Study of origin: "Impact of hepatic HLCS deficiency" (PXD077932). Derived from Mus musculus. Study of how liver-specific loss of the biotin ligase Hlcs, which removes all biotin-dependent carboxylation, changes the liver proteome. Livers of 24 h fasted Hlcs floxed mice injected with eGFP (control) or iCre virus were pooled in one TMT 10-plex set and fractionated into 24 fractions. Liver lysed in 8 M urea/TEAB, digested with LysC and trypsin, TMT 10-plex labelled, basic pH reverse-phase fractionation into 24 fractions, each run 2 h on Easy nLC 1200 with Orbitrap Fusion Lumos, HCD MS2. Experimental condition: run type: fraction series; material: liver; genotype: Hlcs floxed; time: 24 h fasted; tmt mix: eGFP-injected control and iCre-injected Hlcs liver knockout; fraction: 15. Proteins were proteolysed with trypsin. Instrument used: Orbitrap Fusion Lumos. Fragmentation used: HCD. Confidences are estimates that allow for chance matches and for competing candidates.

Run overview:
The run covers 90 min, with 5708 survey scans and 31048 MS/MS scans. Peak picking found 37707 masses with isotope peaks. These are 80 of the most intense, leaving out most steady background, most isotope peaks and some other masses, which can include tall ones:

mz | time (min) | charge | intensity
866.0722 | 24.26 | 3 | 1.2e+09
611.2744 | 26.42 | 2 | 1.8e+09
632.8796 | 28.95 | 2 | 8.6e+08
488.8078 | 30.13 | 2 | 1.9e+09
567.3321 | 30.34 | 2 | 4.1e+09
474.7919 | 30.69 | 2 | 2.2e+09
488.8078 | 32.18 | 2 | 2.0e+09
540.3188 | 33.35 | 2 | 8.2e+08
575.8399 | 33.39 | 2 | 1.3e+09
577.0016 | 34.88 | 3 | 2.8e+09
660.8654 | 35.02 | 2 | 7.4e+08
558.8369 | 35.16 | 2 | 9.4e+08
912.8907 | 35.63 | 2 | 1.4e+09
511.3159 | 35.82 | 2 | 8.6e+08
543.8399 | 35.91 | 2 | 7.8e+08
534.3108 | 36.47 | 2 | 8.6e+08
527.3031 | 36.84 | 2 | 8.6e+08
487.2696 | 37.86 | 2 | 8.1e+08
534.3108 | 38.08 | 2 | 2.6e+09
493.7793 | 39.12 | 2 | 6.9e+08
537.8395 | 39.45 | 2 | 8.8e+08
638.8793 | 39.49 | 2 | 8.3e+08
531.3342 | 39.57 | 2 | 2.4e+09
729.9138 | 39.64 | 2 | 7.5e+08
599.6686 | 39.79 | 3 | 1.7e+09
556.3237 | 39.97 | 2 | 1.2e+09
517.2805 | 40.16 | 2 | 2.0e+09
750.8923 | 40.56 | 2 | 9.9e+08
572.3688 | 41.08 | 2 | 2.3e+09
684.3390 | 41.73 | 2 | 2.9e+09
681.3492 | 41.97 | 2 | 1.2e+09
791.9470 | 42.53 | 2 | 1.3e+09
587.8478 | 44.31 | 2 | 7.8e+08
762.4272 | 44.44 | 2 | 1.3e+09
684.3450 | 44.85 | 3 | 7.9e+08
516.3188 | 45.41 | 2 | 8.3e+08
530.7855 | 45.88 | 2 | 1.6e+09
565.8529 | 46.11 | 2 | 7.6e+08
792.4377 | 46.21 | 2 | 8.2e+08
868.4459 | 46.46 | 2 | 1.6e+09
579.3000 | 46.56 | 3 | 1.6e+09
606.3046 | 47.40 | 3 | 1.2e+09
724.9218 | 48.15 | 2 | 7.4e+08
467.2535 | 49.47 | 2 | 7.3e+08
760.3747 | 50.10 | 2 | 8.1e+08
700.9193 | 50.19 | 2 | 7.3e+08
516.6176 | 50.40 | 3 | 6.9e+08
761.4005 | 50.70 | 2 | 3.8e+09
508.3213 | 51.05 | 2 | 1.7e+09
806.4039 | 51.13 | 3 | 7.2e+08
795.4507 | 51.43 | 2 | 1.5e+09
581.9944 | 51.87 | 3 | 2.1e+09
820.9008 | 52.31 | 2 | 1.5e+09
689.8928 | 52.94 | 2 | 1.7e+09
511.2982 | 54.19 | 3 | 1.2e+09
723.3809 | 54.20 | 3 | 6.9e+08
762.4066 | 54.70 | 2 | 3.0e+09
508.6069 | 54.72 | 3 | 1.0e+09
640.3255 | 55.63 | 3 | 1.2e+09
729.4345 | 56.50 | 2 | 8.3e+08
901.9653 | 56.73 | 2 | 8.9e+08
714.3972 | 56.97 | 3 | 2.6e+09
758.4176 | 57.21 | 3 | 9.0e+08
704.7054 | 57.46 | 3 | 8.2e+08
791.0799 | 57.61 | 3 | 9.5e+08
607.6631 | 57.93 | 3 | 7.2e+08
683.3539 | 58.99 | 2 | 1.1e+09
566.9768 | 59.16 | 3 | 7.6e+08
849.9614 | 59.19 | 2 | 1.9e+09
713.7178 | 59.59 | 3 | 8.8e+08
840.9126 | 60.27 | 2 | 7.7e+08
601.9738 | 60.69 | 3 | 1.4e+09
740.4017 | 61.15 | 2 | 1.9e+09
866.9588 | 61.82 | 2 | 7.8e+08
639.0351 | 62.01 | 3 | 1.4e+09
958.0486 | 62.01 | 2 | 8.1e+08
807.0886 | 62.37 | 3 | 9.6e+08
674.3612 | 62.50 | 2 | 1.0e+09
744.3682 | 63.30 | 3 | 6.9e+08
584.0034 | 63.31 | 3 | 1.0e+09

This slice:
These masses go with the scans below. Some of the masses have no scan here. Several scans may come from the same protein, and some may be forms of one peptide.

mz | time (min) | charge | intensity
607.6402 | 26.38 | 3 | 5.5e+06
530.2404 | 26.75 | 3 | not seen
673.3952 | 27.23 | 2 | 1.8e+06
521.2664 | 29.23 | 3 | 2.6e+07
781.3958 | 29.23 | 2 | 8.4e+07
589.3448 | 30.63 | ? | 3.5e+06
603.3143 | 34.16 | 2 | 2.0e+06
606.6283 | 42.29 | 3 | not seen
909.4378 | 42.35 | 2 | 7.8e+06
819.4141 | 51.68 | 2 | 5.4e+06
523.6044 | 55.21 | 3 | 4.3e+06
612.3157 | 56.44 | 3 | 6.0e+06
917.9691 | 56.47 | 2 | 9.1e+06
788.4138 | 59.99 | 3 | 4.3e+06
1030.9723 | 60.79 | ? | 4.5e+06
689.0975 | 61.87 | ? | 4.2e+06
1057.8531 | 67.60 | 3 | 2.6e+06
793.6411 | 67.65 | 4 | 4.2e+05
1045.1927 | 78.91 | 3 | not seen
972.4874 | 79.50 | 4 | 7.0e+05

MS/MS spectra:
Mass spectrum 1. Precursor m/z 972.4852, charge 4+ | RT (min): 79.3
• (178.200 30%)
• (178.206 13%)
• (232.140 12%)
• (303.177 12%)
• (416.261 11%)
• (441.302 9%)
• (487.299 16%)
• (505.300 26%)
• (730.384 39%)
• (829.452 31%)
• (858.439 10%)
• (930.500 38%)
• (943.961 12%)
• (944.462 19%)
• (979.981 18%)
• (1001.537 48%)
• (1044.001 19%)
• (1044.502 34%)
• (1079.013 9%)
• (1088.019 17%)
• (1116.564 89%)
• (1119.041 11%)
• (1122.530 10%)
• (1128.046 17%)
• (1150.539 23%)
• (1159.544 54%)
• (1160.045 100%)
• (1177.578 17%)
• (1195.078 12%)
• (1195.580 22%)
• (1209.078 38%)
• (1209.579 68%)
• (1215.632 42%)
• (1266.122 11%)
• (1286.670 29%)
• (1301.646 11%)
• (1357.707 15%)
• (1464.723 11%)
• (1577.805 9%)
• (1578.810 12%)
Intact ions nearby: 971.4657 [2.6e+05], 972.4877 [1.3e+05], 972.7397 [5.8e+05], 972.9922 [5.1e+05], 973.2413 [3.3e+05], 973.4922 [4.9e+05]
ID: M(+15.99)K(+229.16)PEFESAAEVLHGDAESSGVLAAVDATVNEALAGR 99%
Peaks accounted for: 232.140 (y2), 303.177 (y3), 416.261 (y4), 441.302 (b2-CH4SO), 487.299 (y5), 505.300 (b2), 730.384 (y7), 829.452 (y8), 930.500 (y9), 943.961 (b15++), 944.462 (b15++ isotope), 1001.537 (y10), 1044.001 (b17++), 1044.502 (b17++ isotope), 1079.013 (b18-NH3++), 1116.564 (y11), 1122.530 (b19-NH3++), 1150.539 (b20-H2O++), 1159.544 (b20++), 1160.045 (b20++ isotope), 1209.078 (b21++), 1209.579 (b21++ isotope), 1215.632 (y12), 1286.670 (y13), 1357.707 (y14), 1464.723 (b11), 1577.805 (b12), 1578.810 (b12 isotope)

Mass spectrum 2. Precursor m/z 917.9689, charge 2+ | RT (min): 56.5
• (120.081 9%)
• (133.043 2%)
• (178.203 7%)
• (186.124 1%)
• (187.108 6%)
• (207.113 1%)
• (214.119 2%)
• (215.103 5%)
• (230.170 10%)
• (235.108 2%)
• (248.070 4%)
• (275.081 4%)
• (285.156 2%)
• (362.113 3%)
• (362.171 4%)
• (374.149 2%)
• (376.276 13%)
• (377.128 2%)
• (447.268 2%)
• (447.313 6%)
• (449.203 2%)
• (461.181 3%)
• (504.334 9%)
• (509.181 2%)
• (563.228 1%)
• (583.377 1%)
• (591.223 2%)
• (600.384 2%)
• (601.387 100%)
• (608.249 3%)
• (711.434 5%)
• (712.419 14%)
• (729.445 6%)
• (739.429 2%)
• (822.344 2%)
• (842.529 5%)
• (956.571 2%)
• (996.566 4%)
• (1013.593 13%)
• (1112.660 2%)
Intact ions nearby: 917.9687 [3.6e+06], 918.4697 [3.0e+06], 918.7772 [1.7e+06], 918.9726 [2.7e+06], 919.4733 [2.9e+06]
ID: DVFSC(+57.02)NVGNLQPGAK(+229.16) 99%
Peaks accounted for: 120.081 (Imm-F), 133.043 (Imm-C(cam)), 186.124 (internal-NV-CO), 187.108 (a2), 207.113 (internal-FS-CO), 214.119 (internal-NV), 215.103 (b2), 230.170 (tag ion), 235.108 (internal-FS), 248.070 (internal-SC(+57.02)), 275.081 (internal-C(+57.02)N), 285.156 (internal-GNL), 362.113 (internal-SC(+57.02)N), 362.171 (b3), 374.149 (internal-C(+57.02)NV), 376.276 (y1), 447.313 (y2), 449.203 (b4), 461.181 (internal-SC(+57.02)NV), 504.334 (y3), 509.181 (internal-FSC(+57.02)N), 583.377 (y4-H2O), 591.223 (b5-H2O), 601.387 (y4), 712.419 (y5-NH3), 729.445 (y5), 822.344 (b7), 842.529 (y6), 956.571 (y7), 996.566 (y8-NH3), 1013.593 (y8), 1112.660 (y9)

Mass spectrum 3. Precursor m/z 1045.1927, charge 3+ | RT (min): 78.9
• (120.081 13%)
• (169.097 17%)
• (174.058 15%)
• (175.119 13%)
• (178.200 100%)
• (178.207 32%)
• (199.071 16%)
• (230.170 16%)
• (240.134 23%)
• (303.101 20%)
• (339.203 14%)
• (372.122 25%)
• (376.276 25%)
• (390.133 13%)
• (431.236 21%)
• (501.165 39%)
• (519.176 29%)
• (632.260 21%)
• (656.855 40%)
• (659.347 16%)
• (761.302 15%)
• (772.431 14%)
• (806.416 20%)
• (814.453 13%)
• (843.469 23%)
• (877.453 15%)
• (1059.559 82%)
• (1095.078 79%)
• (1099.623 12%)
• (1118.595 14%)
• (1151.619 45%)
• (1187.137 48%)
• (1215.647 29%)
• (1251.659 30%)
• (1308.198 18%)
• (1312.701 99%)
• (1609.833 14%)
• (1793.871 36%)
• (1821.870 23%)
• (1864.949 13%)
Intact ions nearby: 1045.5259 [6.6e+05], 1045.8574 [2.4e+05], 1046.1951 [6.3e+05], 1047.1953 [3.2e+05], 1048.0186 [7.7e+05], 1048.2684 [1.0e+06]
ID: (+42.01)-MESELEALAPRPASPAEPPFQALVEAAGGR 99%
Peaks accounted for: 120.081 (Imm-F), 169.097 (internal-AP), 174.058 (b1), 175.119 (y1), 303.101 (b2), 372.122 (b3-H2O), 390.133 (b3), 431.236 (y5), 501.165 (b4-H2O), 519.176 (b4), 632.260 (b5), 656.855 (y13++), 659.347 (y7), 761.302 (b6), 772.431 (y8), 843.469 (y9), 1059.559 (y21++), 1095.078 (y22++), 1118.595 (y11), 1151.619 (y23++), 1187.137 (y24++), 1215.647 (y12), 1251.659 (y25++), 1308.198 (y26++), 1312.701 (y13), 1609.833 (y16), 1793.871 (a17), 1821.870 (b17), 1864.949 (y19)

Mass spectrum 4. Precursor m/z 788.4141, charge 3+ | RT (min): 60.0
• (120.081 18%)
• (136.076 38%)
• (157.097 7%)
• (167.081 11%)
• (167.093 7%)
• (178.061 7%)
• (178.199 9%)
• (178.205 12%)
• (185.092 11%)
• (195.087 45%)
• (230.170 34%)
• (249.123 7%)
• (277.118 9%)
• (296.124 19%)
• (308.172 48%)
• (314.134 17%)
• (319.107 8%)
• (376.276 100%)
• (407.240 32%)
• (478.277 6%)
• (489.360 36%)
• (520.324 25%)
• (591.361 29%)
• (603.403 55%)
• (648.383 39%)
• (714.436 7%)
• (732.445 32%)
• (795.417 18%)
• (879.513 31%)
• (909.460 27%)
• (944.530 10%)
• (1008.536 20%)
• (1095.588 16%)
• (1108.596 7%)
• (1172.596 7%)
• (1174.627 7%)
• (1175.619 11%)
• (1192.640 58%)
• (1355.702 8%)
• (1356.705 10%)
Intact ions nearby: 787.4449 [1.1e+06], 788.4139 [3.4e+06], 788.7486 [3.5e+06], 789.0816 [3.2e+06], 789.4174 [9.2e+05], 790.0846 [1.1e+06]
ID: GHIVLAGM(+15.99)NVYPSEFENIK(+229.16) 99%
Peaks accounted for: 120.081 (Imm-F), 136.076 (Imm-Y), 157.097 (internal-PS-CO), 167.081 (internal-PS-H2O), 167.093 (a2), 185.092 (internal-PS), 195.087 (b2), 230.170 (tag ion), 249.123 (internal-EF-CO), 277.118 (internal-EF), 296.124 (internal-PSE-H2O), 308.172 (b3), 314.134 (internal-PSE), 319.107 (internal-GM(+15.99)N), 376.276 (y1), 407.240 (b4), 489.360 (y2), 520.324 (b5), 591.361 (b6), 603.403 (y3), 648.383 (b7), 714.436 (y4-H2O), 732.445 (y4), 795.417 (b8), 879.513 (y5), 909.460 (b9), 944.530 (b10-CH4SO), 1008.536 (b10), 1095.588 (y7), 1174.627 (y8-H2O), 1175.619 (y8-NH3), 1192.640 (y8)

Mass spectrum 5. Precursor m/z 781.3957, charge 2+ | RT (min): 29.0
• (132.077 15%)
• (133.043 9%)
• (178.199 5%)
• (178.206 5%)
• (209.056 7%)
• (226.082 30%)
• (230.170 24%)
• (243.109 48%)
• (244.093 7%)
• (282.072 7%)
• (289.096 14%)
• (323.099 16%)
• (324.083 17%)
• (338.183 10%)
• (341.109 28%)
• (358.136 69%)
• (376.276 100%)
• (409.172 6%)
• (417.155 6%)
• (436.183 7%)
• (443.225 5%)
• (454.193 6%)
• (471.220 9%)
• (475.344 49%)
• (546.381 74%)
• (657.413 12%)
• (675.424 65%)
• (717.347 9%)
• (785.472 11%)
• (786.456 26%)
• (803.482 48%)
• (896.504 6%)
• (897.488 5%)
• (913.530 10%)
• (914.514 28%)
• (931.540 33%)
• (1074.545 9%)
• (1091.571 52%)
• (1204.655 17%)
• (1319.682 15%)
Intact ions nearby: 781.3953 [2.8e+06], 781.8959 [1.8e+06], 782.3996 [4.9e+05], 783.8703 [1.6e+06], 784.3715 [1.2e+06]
ID: NQDLC(+57.02)QQEAVK(+229.16) 99%
Peaks accounted for: 133.043 (Imm-C(cam)), 226.082 (b2-NH3), 230.170 (tag ion), 243.109 (b2), 244.093 (internal-QD), 289.096 (internal-C(+57.02)Q), 341.109 (b3-NH3), 358.136 (b3), 376.276 (y1), 417.155 (internal-C(+57.02)QQ), 443.225 (a4), 454.193 (b4-NH3), 471.220 (b4), 475.344 (y2), 546.381 (y3), 657.413 (y4-H2O), 675.424 (y4), 785.472 (y5-H2O), 786.456 (y5-NH3), 803.482 (y5), 913.530 (y6-H2O), 914.514 (y6-NH3), 931.540 (y6), 1074.545 (y7-NH3), 1091.571 (y7), 1204.655 (y8), 1319.682 (y9)

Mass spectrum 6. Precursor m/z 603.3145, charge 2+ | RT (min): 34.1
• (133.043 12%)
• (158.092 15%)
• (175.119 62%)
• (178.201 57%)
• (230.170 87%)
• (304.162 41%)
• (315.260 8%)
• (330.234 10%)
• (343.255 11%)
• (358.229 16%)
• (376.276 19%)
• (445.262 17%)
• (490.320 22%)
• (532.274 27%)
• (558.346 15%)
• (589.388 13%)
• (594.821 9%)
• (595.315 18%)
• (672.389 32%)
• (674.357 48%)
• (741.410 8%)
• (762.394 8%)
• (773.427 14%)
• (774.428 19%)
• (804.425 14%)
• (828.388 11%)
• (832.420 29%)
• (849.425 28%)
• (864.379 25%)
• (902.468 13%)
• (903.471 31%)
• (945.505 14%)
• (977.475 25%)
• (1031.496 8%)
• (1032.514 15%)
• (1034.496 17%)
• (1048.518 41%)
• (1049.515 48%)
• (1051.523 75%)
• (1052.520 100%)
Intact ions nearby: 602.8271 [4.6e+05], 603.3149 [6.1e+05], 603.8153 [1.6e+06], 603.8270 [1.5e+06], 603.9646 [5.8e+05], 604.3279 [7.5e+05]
ID: (+229.16)-ISEDVEER 99%
Peaks accounted for: 158.092 (y1-NH3), 175.119 (y1), 230.170 (tag ion), 304.162 (y2), 315.260 (a1), 343.255 (b1), 532.274 (y4), 674.357 (b4), 773.427 (b5), 902.468 (b6)
Probably mixed in: (+229.16)-QSLNC(+57.02)LSR (2+, m/z 603.83): 445.262 (b2), 558.346 (b3), 672.389 (b4), 762.394 (y6), 832.420 (b5), 849.425 (y7), 945.505 (b6)

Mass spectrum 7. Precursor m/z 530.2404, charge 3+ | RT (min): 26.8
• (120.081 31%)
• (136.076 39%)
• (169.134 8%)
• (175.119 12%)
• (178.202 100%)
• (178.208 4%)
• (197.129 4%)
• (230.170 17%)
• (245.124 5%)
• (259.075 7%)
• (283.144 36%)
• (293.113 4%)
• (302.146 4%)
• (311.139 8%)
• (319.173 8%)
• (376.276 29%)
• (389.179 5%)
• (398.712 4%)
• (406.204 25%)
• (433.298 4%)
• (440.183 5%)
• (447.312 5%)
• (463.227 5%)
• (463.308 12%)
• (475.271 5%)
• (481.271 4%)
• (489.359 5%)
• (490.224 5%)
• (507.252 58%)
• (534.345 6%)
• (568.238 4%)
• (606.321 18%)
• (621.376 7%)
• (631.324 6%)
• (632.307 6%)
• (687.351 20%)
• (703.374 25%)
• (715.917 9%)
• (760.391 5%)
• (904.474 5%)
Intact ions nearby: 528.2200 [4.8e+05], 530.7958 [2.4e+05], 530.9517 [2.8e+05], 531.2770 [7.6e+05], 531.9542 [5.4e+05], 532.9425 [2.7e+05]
ID: FYEQM(+15.99)NGPVTSGSR 99%
Peaks accounted for: 120.081 (Imm-F), 136.076 (Imm-Y), 169.134 (internal-PV-CO), 175.119 (y1), 197.129 (internal-PV), 245.124 (y2-NH3), 283.144 (a2), 293.113 (internal-YE), 302.146 (y3-NH3), 311.139 (b2), 319.173 (y3), 389.179 (y4-NH3), 406.204 (y4), 440.183 (b3), 490.224 (y5-NH3), 507.252 (y5), 568.238 (b4), 606.321 (y6), 703.374 (y7), 760.391 (y8)

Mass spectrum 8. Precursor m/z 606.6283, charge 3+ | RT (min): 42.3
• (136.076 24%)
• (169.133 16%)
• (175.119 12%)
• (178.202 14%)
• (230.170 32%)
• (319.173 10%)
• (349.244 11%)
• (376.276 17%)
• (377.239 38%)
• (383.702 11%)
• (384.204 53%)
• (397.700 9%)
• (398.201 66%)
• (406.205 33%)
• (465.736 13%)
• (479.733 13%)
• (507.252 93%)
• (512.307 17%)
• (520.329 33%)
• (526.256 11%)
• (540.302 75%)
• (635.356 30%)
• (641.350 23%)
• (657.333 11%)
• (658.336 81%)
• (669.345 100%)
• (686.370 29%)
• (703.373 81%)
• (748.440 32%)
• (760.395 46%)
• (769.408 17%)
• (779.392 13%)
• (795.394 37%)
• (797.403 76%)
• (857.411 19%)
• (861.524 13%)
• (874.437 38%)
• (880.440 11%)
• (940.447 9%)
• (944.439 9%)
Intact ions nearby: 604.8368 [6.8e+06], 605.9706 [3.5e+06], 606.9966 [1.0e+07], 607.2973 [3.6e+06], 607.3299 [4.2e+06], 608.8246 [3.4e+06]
Compared with scan 7, the neutral mass is about 229.16 Da heavier. The peaks in common include that scan's y1, y3, y4, y5, y7 and y8. Shifted by that mass: scan 7's b2 to 540.302, b3 to 669.345, b4 to 797.403.
ID: (+229.16)-FYEQM(+15.99)NGPVTSGSR 99%
Peaks accounted for: 136.076 (Imm-Y), 175.119 (y1), 230.170 (tag ion), 319.173 (y3), 349.244 (a1), 377.239 (b1), 406.205 (y4), 507.252 (y5), 512.307 (a2), 540.302 (b2), 641.350 (a3), 669.345 (b3), 703.373 (y7), 760.395 (y8), 769.408 (a4), 779.392 (b4-H2O), 797.403 (b4), 857.411 (y9-NH3), 874.437 (y9), 880.440 (b5-CH4SO), 944.439 (b5)

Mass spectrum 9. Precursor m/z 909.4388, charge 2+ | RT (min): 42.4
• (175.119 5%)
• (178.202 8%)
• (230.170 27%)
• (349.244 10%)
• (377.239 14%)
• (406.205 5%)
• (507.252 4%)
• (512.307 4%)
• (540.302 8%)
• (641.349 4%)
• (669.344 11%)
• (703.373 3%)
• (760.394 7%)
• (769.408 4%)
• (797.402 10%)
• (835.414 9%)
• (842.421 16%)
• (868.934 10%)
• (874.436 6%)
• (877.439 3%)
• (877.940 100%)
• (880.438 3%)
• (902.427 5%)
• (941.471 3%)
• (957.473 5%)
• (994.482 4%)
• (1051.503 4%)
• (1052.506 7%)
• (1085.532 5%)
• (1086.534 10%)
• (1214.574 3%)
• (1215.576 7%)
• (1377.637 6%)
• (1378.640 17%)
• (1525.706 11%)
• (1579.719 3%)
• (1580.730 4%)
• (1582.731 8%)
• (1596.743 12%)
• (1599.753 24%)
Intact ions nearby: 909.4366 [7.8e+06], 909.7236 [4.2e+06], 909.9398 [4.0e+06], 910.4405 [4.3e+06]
The same neutral mass as scan 8, at another charge and at about the same time. Recurring here: scan 8's b3, b4, y1, y4, y5, y7, y8 and y9.
ID: (+229.16)-FYEQM(+15.99)NGPVTSGSR 99%
Peaks accounted for: 175.119 (y1), 230.170 (tag ion), 349.244 (a1), 377.239 (b1), 406.205 (y4), 507.252 (y5), 512.307 (a2), 540.302 (b2), 641.349 (a3), 669.344 (b3), 703.373 (y7), 760.394 (y8), 769.408 (a4), 797.402 (b4), 874.436 (y9), 877.439 (p-CH4SO++), 880.438 (b5-CH4SO), 957.473 (y10-CH4SO), 994.482 (b6-CH4SO), 1051.503 (b7-CH4SO), 1085.532 (y11-CH4SO), 1214.574 (y12-CH4SO), 1377.637 (y13-CH4SO)

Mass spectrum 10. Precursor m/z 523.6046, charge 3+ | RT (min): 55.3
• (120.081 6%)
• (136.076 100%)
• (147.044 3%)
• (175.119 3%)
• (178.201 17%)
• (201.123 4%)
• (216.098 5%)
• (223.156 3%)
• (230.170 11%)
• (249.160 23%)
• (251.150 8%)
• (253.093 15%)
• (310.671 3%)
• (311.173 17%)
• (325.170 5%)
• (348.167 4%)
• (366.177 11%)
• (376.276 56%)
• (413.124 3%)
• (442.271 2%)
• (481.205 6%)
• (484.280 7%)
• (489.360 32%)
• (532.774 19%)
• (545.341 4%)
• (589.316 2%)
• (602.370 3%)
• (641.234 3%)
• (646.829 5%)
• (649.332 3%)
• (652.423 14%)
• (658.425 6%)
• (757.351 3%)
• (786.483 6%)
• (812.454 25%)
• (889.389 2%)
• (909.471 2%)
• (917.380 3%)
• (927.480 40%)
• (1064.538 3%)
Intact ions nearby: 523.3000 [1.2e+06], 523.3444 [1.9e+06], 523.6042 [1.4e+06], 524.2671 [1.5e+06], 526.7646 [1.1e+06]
ID: YLDLHDC(+57.02)YLK(+229.16) 99%
Peaks accounted for: 136.076 (Imm-Y), 223.156 (internal-LH-CO), 230.170 (tag ion), 249.160 (a2), 251.150 (internal-LH), 253.093 (internal-HD), 366.177 (internal-DLH), 376.276 (y1), 413.124 (internal-HDC(+57.02)), 481.205 (internal-DLHD), 489.360 (y2), 532.774 (y6++), 589.316 (y7++), 646.829 (y8++), 652.423 (y3), 757.351 (b6), 812.454 (y4), 889.389 (a7), 909.471 (y5-H2O), 917.380 (b7), 927.480 (y5), 1064.538 (y6)

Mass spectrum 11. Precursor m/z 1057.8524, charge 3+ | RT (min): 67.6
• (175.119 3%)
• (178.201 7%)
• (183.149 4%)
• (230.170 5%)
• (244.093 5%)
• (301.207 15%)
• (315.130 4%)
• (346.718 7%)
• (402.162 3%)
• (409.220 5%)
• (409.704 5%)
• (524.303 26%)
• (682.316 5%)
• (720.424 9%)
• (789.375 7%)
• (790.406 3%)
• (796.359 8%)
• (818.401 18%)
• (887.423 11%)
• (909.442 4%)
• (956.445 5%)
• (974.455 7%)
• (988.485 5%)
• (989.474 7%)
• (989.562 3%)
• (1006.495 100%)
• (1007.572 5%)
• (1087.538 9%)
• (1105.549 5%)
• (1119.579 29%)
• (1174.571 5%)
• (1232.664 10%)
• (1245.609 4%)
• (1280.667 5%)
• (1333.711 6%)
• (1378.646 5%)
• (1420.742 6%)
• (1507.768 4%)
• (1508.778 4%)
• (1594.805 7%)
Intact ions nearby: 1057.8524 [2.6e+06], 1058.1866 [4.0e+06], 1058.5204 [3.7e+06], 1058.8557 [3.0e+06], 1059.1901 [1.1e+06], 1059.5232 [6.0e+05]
ID: (+229.16)-APGS(+79.97)PVSSLSADQASSSTLLPLNSGEFSR 98%
Peaks accounted for: 175.119 (y1), 230.170 (tag ion), 244.093 (internal-DQ), 301.207 (b1), 315.130 (internal-ADQ), 402.162 (internal-SADQ), 409.220 (y3), 524.303 (b4-H3PO4), 682.316 (y6), 720.424 (b6-H3PO4), 790.406 (a6), 796.359 (y7), 818.401 (b6), 887.423 (b7-H2O), 909.442 (y8), 974.455 (b8-H2O), 988.485 (y9-H2O), 989.474 (y9-NH3), 1006.495 (y9), 1007.572 (b9-H3PO4), 1087.538 (b9-H2O), 1105.549 (b9), 1119.579 (y10), 1174.571 (b10-H2O), 1232.664 (y11), 1245.609 (b11-H2O), 1280.667 (b12-H3PO4), 1333.711 (y12), 1378.646 (b12), 1420.742 (y13), 1507.768 (y14), 1508.778 (y14 isotope), 1594.805 (y15)

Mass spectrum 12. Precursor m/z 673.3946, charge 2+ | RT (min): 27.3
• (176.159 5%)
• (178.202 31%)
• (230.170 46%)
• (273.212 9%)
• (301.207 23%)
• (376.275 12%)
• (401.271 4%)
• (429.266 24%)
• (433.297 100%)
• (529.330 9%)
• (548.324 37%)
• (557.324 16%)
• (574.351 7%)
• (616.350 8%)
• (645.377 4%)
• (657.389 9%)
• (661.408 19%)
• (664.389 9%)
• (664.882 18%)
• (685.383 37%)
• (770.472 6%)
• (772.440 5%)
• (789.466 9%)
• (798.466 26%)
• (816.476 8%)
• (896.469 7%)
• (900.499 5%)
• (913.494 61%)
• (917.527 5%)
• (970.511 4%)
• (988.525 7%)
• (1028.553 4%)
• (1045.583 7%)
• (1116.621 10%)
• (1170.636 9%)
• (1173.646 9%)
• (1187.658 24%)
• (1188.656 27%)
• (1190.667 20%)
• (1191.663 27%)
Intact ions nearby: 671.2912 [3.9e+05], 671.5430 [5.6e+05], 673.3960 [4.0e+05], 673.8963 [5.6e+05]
ID: (+229.16)-AQQQLN(+0.98)GK(+229.16) 99%
Peaks accounted for: 230.170 (tag ion), 273.212 (a1), 301.207 (b1), 376.275 (y1), 401.271 (a2), 429.266 (b2), 433.297 (y2), 529.330 (a3), 548.324 (y3), 557.324 (b3), 657.389 (a4), 661.408 (y4), 664.389 (p-H2O++), 664.882 (p-NH3++), 685.383 (b4), 770.472 (a5), 772.440 (y5-NH3), 789.466 (y5), 798.466 (b5), 896.469 (b6-NH3), 900.499 (y6-NH3), 913.494 (b6), 917.527 (y6), 970.511 (b7), 1028.553 (y7-NH3), 1045.583 (y7)

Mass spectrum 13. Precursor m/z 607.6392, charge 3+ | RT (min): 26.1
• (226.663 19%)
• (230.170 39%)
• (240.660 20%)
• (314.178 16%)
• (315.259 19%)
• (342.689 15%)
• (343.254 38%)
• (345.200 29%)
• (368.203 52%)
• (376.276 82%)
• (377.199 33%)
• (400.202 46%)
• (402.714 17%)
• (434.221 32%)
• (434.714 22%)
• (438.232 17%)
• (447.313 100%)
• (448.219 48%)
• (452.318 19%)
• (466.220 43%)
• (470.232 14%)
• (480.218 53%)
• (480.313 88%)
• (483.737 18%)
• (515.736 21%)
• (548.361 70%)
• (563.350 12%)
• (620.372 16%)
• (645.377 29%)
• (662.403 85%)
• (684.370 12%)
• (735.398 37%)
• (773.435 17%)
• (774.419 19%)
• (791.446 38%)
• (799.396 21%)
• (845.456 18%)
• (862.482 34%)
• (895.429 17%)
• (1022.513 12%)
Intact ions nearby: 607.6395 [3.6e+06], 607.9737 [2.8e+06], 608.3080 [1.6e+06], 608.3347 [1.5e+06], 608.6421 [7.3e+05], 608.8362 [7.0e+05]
ID: (+229.16)-IHM(+15.99)GN(+0.98)C(+57.02)AENTAK(+229.16) 99%
Peaks accounted for: 230.170 (tag ion), 240.660 (b2++), 314.178 (b3++), 315.259 (a1), 342.689 (b4++), 343.254 (b1), 376.276 (y1), 400.202 (b5++), 447.313 (y2), 452.318 (a2), 480.218 (b6++), 480.313 (b2), 515.736 (b7++), 548.361 (y3), 563.350 (b3-CH4SO), 620.372 (b4-CH4SO), 645.377 (y4-NH3), 662.403 (y4), 684.370 (b4), 735.398 (b5-CH4SO), 773.435 (y5-H2O), 774.419 (y5-NH3), 791.446 (y5), 799.396 (b5), 845.456 (y6-NH3), 862.482 (y6), 895.429 (b6-CH4SO), 1022.513 (y7)

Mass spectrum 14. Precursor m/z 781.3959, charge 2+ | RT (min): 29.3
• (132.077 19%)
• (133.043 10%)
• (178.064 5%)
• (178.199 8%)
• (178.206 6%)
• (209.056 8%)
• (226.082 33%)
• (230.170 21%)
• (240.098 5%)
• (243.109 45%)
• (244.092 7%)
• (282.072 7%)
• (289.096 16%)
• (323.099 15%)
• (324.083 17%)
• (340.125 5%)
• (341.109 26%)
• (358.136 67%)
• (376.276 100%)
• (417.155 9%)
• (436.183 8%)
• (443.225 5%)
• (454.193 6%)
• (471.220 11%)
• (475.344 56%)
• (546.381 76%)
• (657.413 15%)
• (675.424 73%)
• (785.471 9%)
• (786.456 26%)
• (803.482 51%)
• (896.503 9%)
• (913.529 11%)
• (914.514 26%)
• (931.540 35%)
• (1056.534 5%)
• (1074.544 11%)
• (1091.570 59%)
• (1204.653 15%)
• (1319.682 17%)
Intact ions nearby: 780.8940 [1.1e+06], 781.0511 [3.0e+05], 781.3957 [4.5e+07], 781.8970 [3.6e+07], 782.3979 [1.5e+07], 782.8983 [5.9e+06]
The same precursor as scan 5 and at about the same time. The peaks in common include that scan's y2, y3, y4, y5, y6, y7, y8 and y9.
ID: NQDLC(+57.02)QQEAVK(+229.16) 99%
Peaks accounted for: 133.043 (Imm-C(cam)), 226.082 (b2-NH3), 230.170 (tag ion), 243.109 (b2), 244.092 (internal-QD), 289.096 (internal-C(+57.02)Q), 340.125 (b3-H2O), 341.109 (b3-NH3), 358.136 (b3), 376.276 (y1), 417.155 (internal-C(+57.02)QQ), 443.225 (a4), 454.193 (b4-NH3), 471.220 (b4), 475.344 (y2), 546.381 (y3), 657.413 (y4-H2O), 675.424 (y4), 785.471 (y5-H2O), 786.456 (y5-NH3), 803.482 (y5), 913.529 (y6-H2O), 914.514 (y6-NH3), 931.540 (y6), 1074.544 (y7-NH3), 1091.570 (y7), 1204.653 (y8), 1319.682 (y9)

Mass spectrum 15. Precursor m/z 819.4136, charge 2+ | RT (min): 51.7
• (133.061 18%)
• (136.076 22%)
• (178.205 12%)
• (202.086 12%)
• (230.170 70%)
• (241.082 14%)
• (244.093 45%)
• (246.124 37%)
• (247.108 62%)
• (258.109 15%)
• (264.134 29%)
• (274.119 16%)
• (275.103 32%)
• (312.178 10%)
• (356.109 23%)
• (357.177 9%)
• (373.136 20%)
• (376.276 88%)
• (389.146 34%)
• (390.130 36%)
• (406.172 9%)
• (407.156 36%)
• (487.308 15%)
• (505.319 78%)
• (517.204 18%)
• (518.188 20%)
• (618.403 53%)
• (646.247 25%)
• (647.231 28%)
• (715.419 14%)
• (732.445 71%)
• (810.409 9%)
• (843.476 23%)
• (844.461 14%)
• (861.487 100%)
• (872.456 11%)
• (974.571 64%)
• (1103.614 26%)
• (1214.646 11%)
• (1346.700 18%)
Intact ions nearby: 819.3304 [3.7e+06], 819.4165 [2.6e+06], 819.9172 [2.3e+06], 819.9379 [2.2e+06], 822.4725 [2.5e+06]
ID: QYDQEIENLEK(+229.16) 99%
Peaks accounted for: 136.076 (Imm-Y), 230.170 (tag ion), 244.093 (internal-DQ), 258.109 (internal-QE), 264.134 (a2), 274.119 (b2-H2O), 275.103 (b2-NH3), 357.177 (internal-IEN), 373.136 (internal-DQE), 376.276 (y1), 389.146 (b3-H2O), 390.130 (b3-NH3), 407.156 (b3), 487.308 (y2-H2O), 505.319 (y2), 517.204 (b4-H2O), 518.188 (b4-NH3), 618.403 (y3), 646.247 (b5-H2O), 647.231 (b5-NH3), 715.419 (y4-NH3), 732.445 (y4), 810.409 (p-H2O++), 843.476 (y5-H2O), 844.461 (y5-NH3), 861.487 (y5), 974.571 (y6), 1103.614 (y7), 1214.646 (y8-NH3), 1346.700 (y9)

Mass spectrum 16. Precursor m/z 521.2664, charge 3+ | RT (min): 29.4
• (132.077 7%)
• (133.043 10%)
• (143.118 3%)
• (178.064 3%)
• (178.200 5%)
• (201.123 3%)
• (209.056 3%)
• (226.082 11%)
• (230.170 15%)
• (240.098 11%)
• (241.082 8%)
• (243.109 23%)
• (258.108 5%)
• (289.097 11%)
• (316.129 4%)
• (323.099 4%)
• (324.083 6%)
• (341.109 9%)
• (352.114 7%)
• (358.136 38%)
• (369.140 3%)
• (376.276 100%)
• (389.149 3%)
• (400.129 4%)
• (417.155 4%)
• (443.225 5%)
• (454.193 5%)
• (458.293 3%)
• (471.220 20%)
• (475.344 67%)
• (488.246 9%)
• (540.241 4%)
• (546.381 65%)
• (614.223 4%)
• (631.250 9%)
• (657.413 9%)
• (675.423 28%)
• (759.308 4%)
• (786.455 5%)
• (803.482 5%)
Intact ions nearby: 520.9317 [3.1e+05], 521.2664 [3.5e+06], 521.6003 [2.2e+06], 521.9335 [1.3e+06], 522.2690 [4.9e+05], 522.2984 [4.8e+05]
Same neutral mass as scan 14, at another charge and at about the same time. Shared peaks include that scan's b2, b3, b4, y1, y2, y3, y4 and y5.
ID: NQDLC(+57.02)QQEAVK(+229.16) 99%
Peaks accounted for: 133.043 (Imm-C(cam)), 226.082 (b2-NH3), 230.170 (tag ion), 240.098 (internal-QE-H2O), 243.109 (b2), 258.108 (internal-QE), 289.097 (internal-C(+57.02)Q), 341.109 (b3-NH3), 358.136 (b3), 376.276 (y1), 389.149 (internal-DLC(+57.02)), 417.155 (internal-C(+57.02)QQ), 443.225 (a4), 454.193 (b4-NH3), 471.220 (b4), 475.344 (y2), 546.381 (y3), 614.223 (b5-NH3), 631.250 (b5), 657.413 (y4-H2O), 675.423 (y4), 759.308 (b6), 786.455 (y5-NH3), 803.482 (y5)

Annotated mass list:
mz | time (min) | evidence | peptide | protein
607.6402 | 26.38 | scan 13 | (+229.16)-IHM(+15.99)GN(+0.98)C(+57.02)AENTAK(+229.16) | Acat1
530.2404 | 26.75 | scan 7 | FYEQM(+15.99)NGPVTSGSR | Eef1d
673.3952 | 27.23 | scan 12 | (+229.16)-AQQQLN(+0.98)GK(+229.16) | Slk
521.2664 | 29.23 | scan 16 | NQDLC(+57.02)QQEAVK(+229.16) | Pdia5
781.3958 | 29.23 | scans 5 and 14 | NQDLC(+57.02)QQEAVK(+229.16) | Pdia5
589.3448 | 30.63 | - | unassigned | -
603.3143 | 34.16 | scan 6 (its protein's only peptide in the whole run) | (+229.16)-ISEDVEER | Mfap1a (rests on one peptide)
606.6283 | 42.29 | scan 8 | (+229.16)-FYEQM(+15.99)NGPVTSGSR | Eef1d
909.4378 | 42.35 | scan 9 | (+229.16)-FYEQM(+15.99)NGPVTSGSR | Eef1d
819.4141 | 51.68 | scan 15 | QYDQEIENLEK(+229.16) | Slk
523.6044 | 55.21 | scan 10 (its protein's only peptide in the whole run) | YLDLHDC(+57.02)YLK(+229.16) | Sf3a3 (rests on one peptide)
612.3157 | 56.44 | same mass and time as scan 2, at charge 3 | DVFSC(+57.02)NVGNLQPGAK(+229.16) | Vwa5a
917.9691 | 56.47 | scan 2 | DVFSC(+57.02)NVGNLQPGAK(+229.16) | Vwa5a
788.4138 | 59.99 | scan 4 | GHIVLAGM(+15.99)NVYPSEFENIK(+229.16) | Pdia5
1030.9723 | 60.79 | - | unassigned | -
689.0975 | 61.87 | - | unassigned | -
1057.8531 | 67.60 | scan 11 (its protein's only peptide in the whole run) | (+229.16)-APGS(+79.97)PVSSLSADQASSSTLLPLNSGEFSR | Aspscr1 (rests on one peptide)
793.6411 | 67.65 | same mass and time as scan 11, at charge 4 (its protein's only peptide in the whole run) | (+229.16)-APGS(+79.97)PVSSLSADQASSSTLLPLNSGEFSR | Aspscr1 (rests on one peptide)
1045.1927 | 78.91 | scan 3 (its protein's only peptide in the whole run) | (+42.01)-MESELEALAPRPASPAEPPFQALVEAAGGR | Uncharacterized protein C2orf72 homolog (Q9CYS6) (rests on one peptide)
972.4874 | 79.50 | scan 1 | M(+15.99)K(+229.16)PEFESAAEVLHGDAESSGVLAAVDATVNEALAGR | Pdia5

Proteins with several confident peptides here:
- Scans 1, 4, 5, 14 and 16: 3 peptides of Protein disulfide-isomerase A5 (Pdia5, Q921X9). These scans cover residues 199-217, 309-344 and 459-469 of its 517 residues.
- Scans 12 and 15: 2 peptides of STE20-like serine/threonine-protein kinase (Slk, O54988). These scans cover residues 842-849 and 871-881 of its 1233 residues.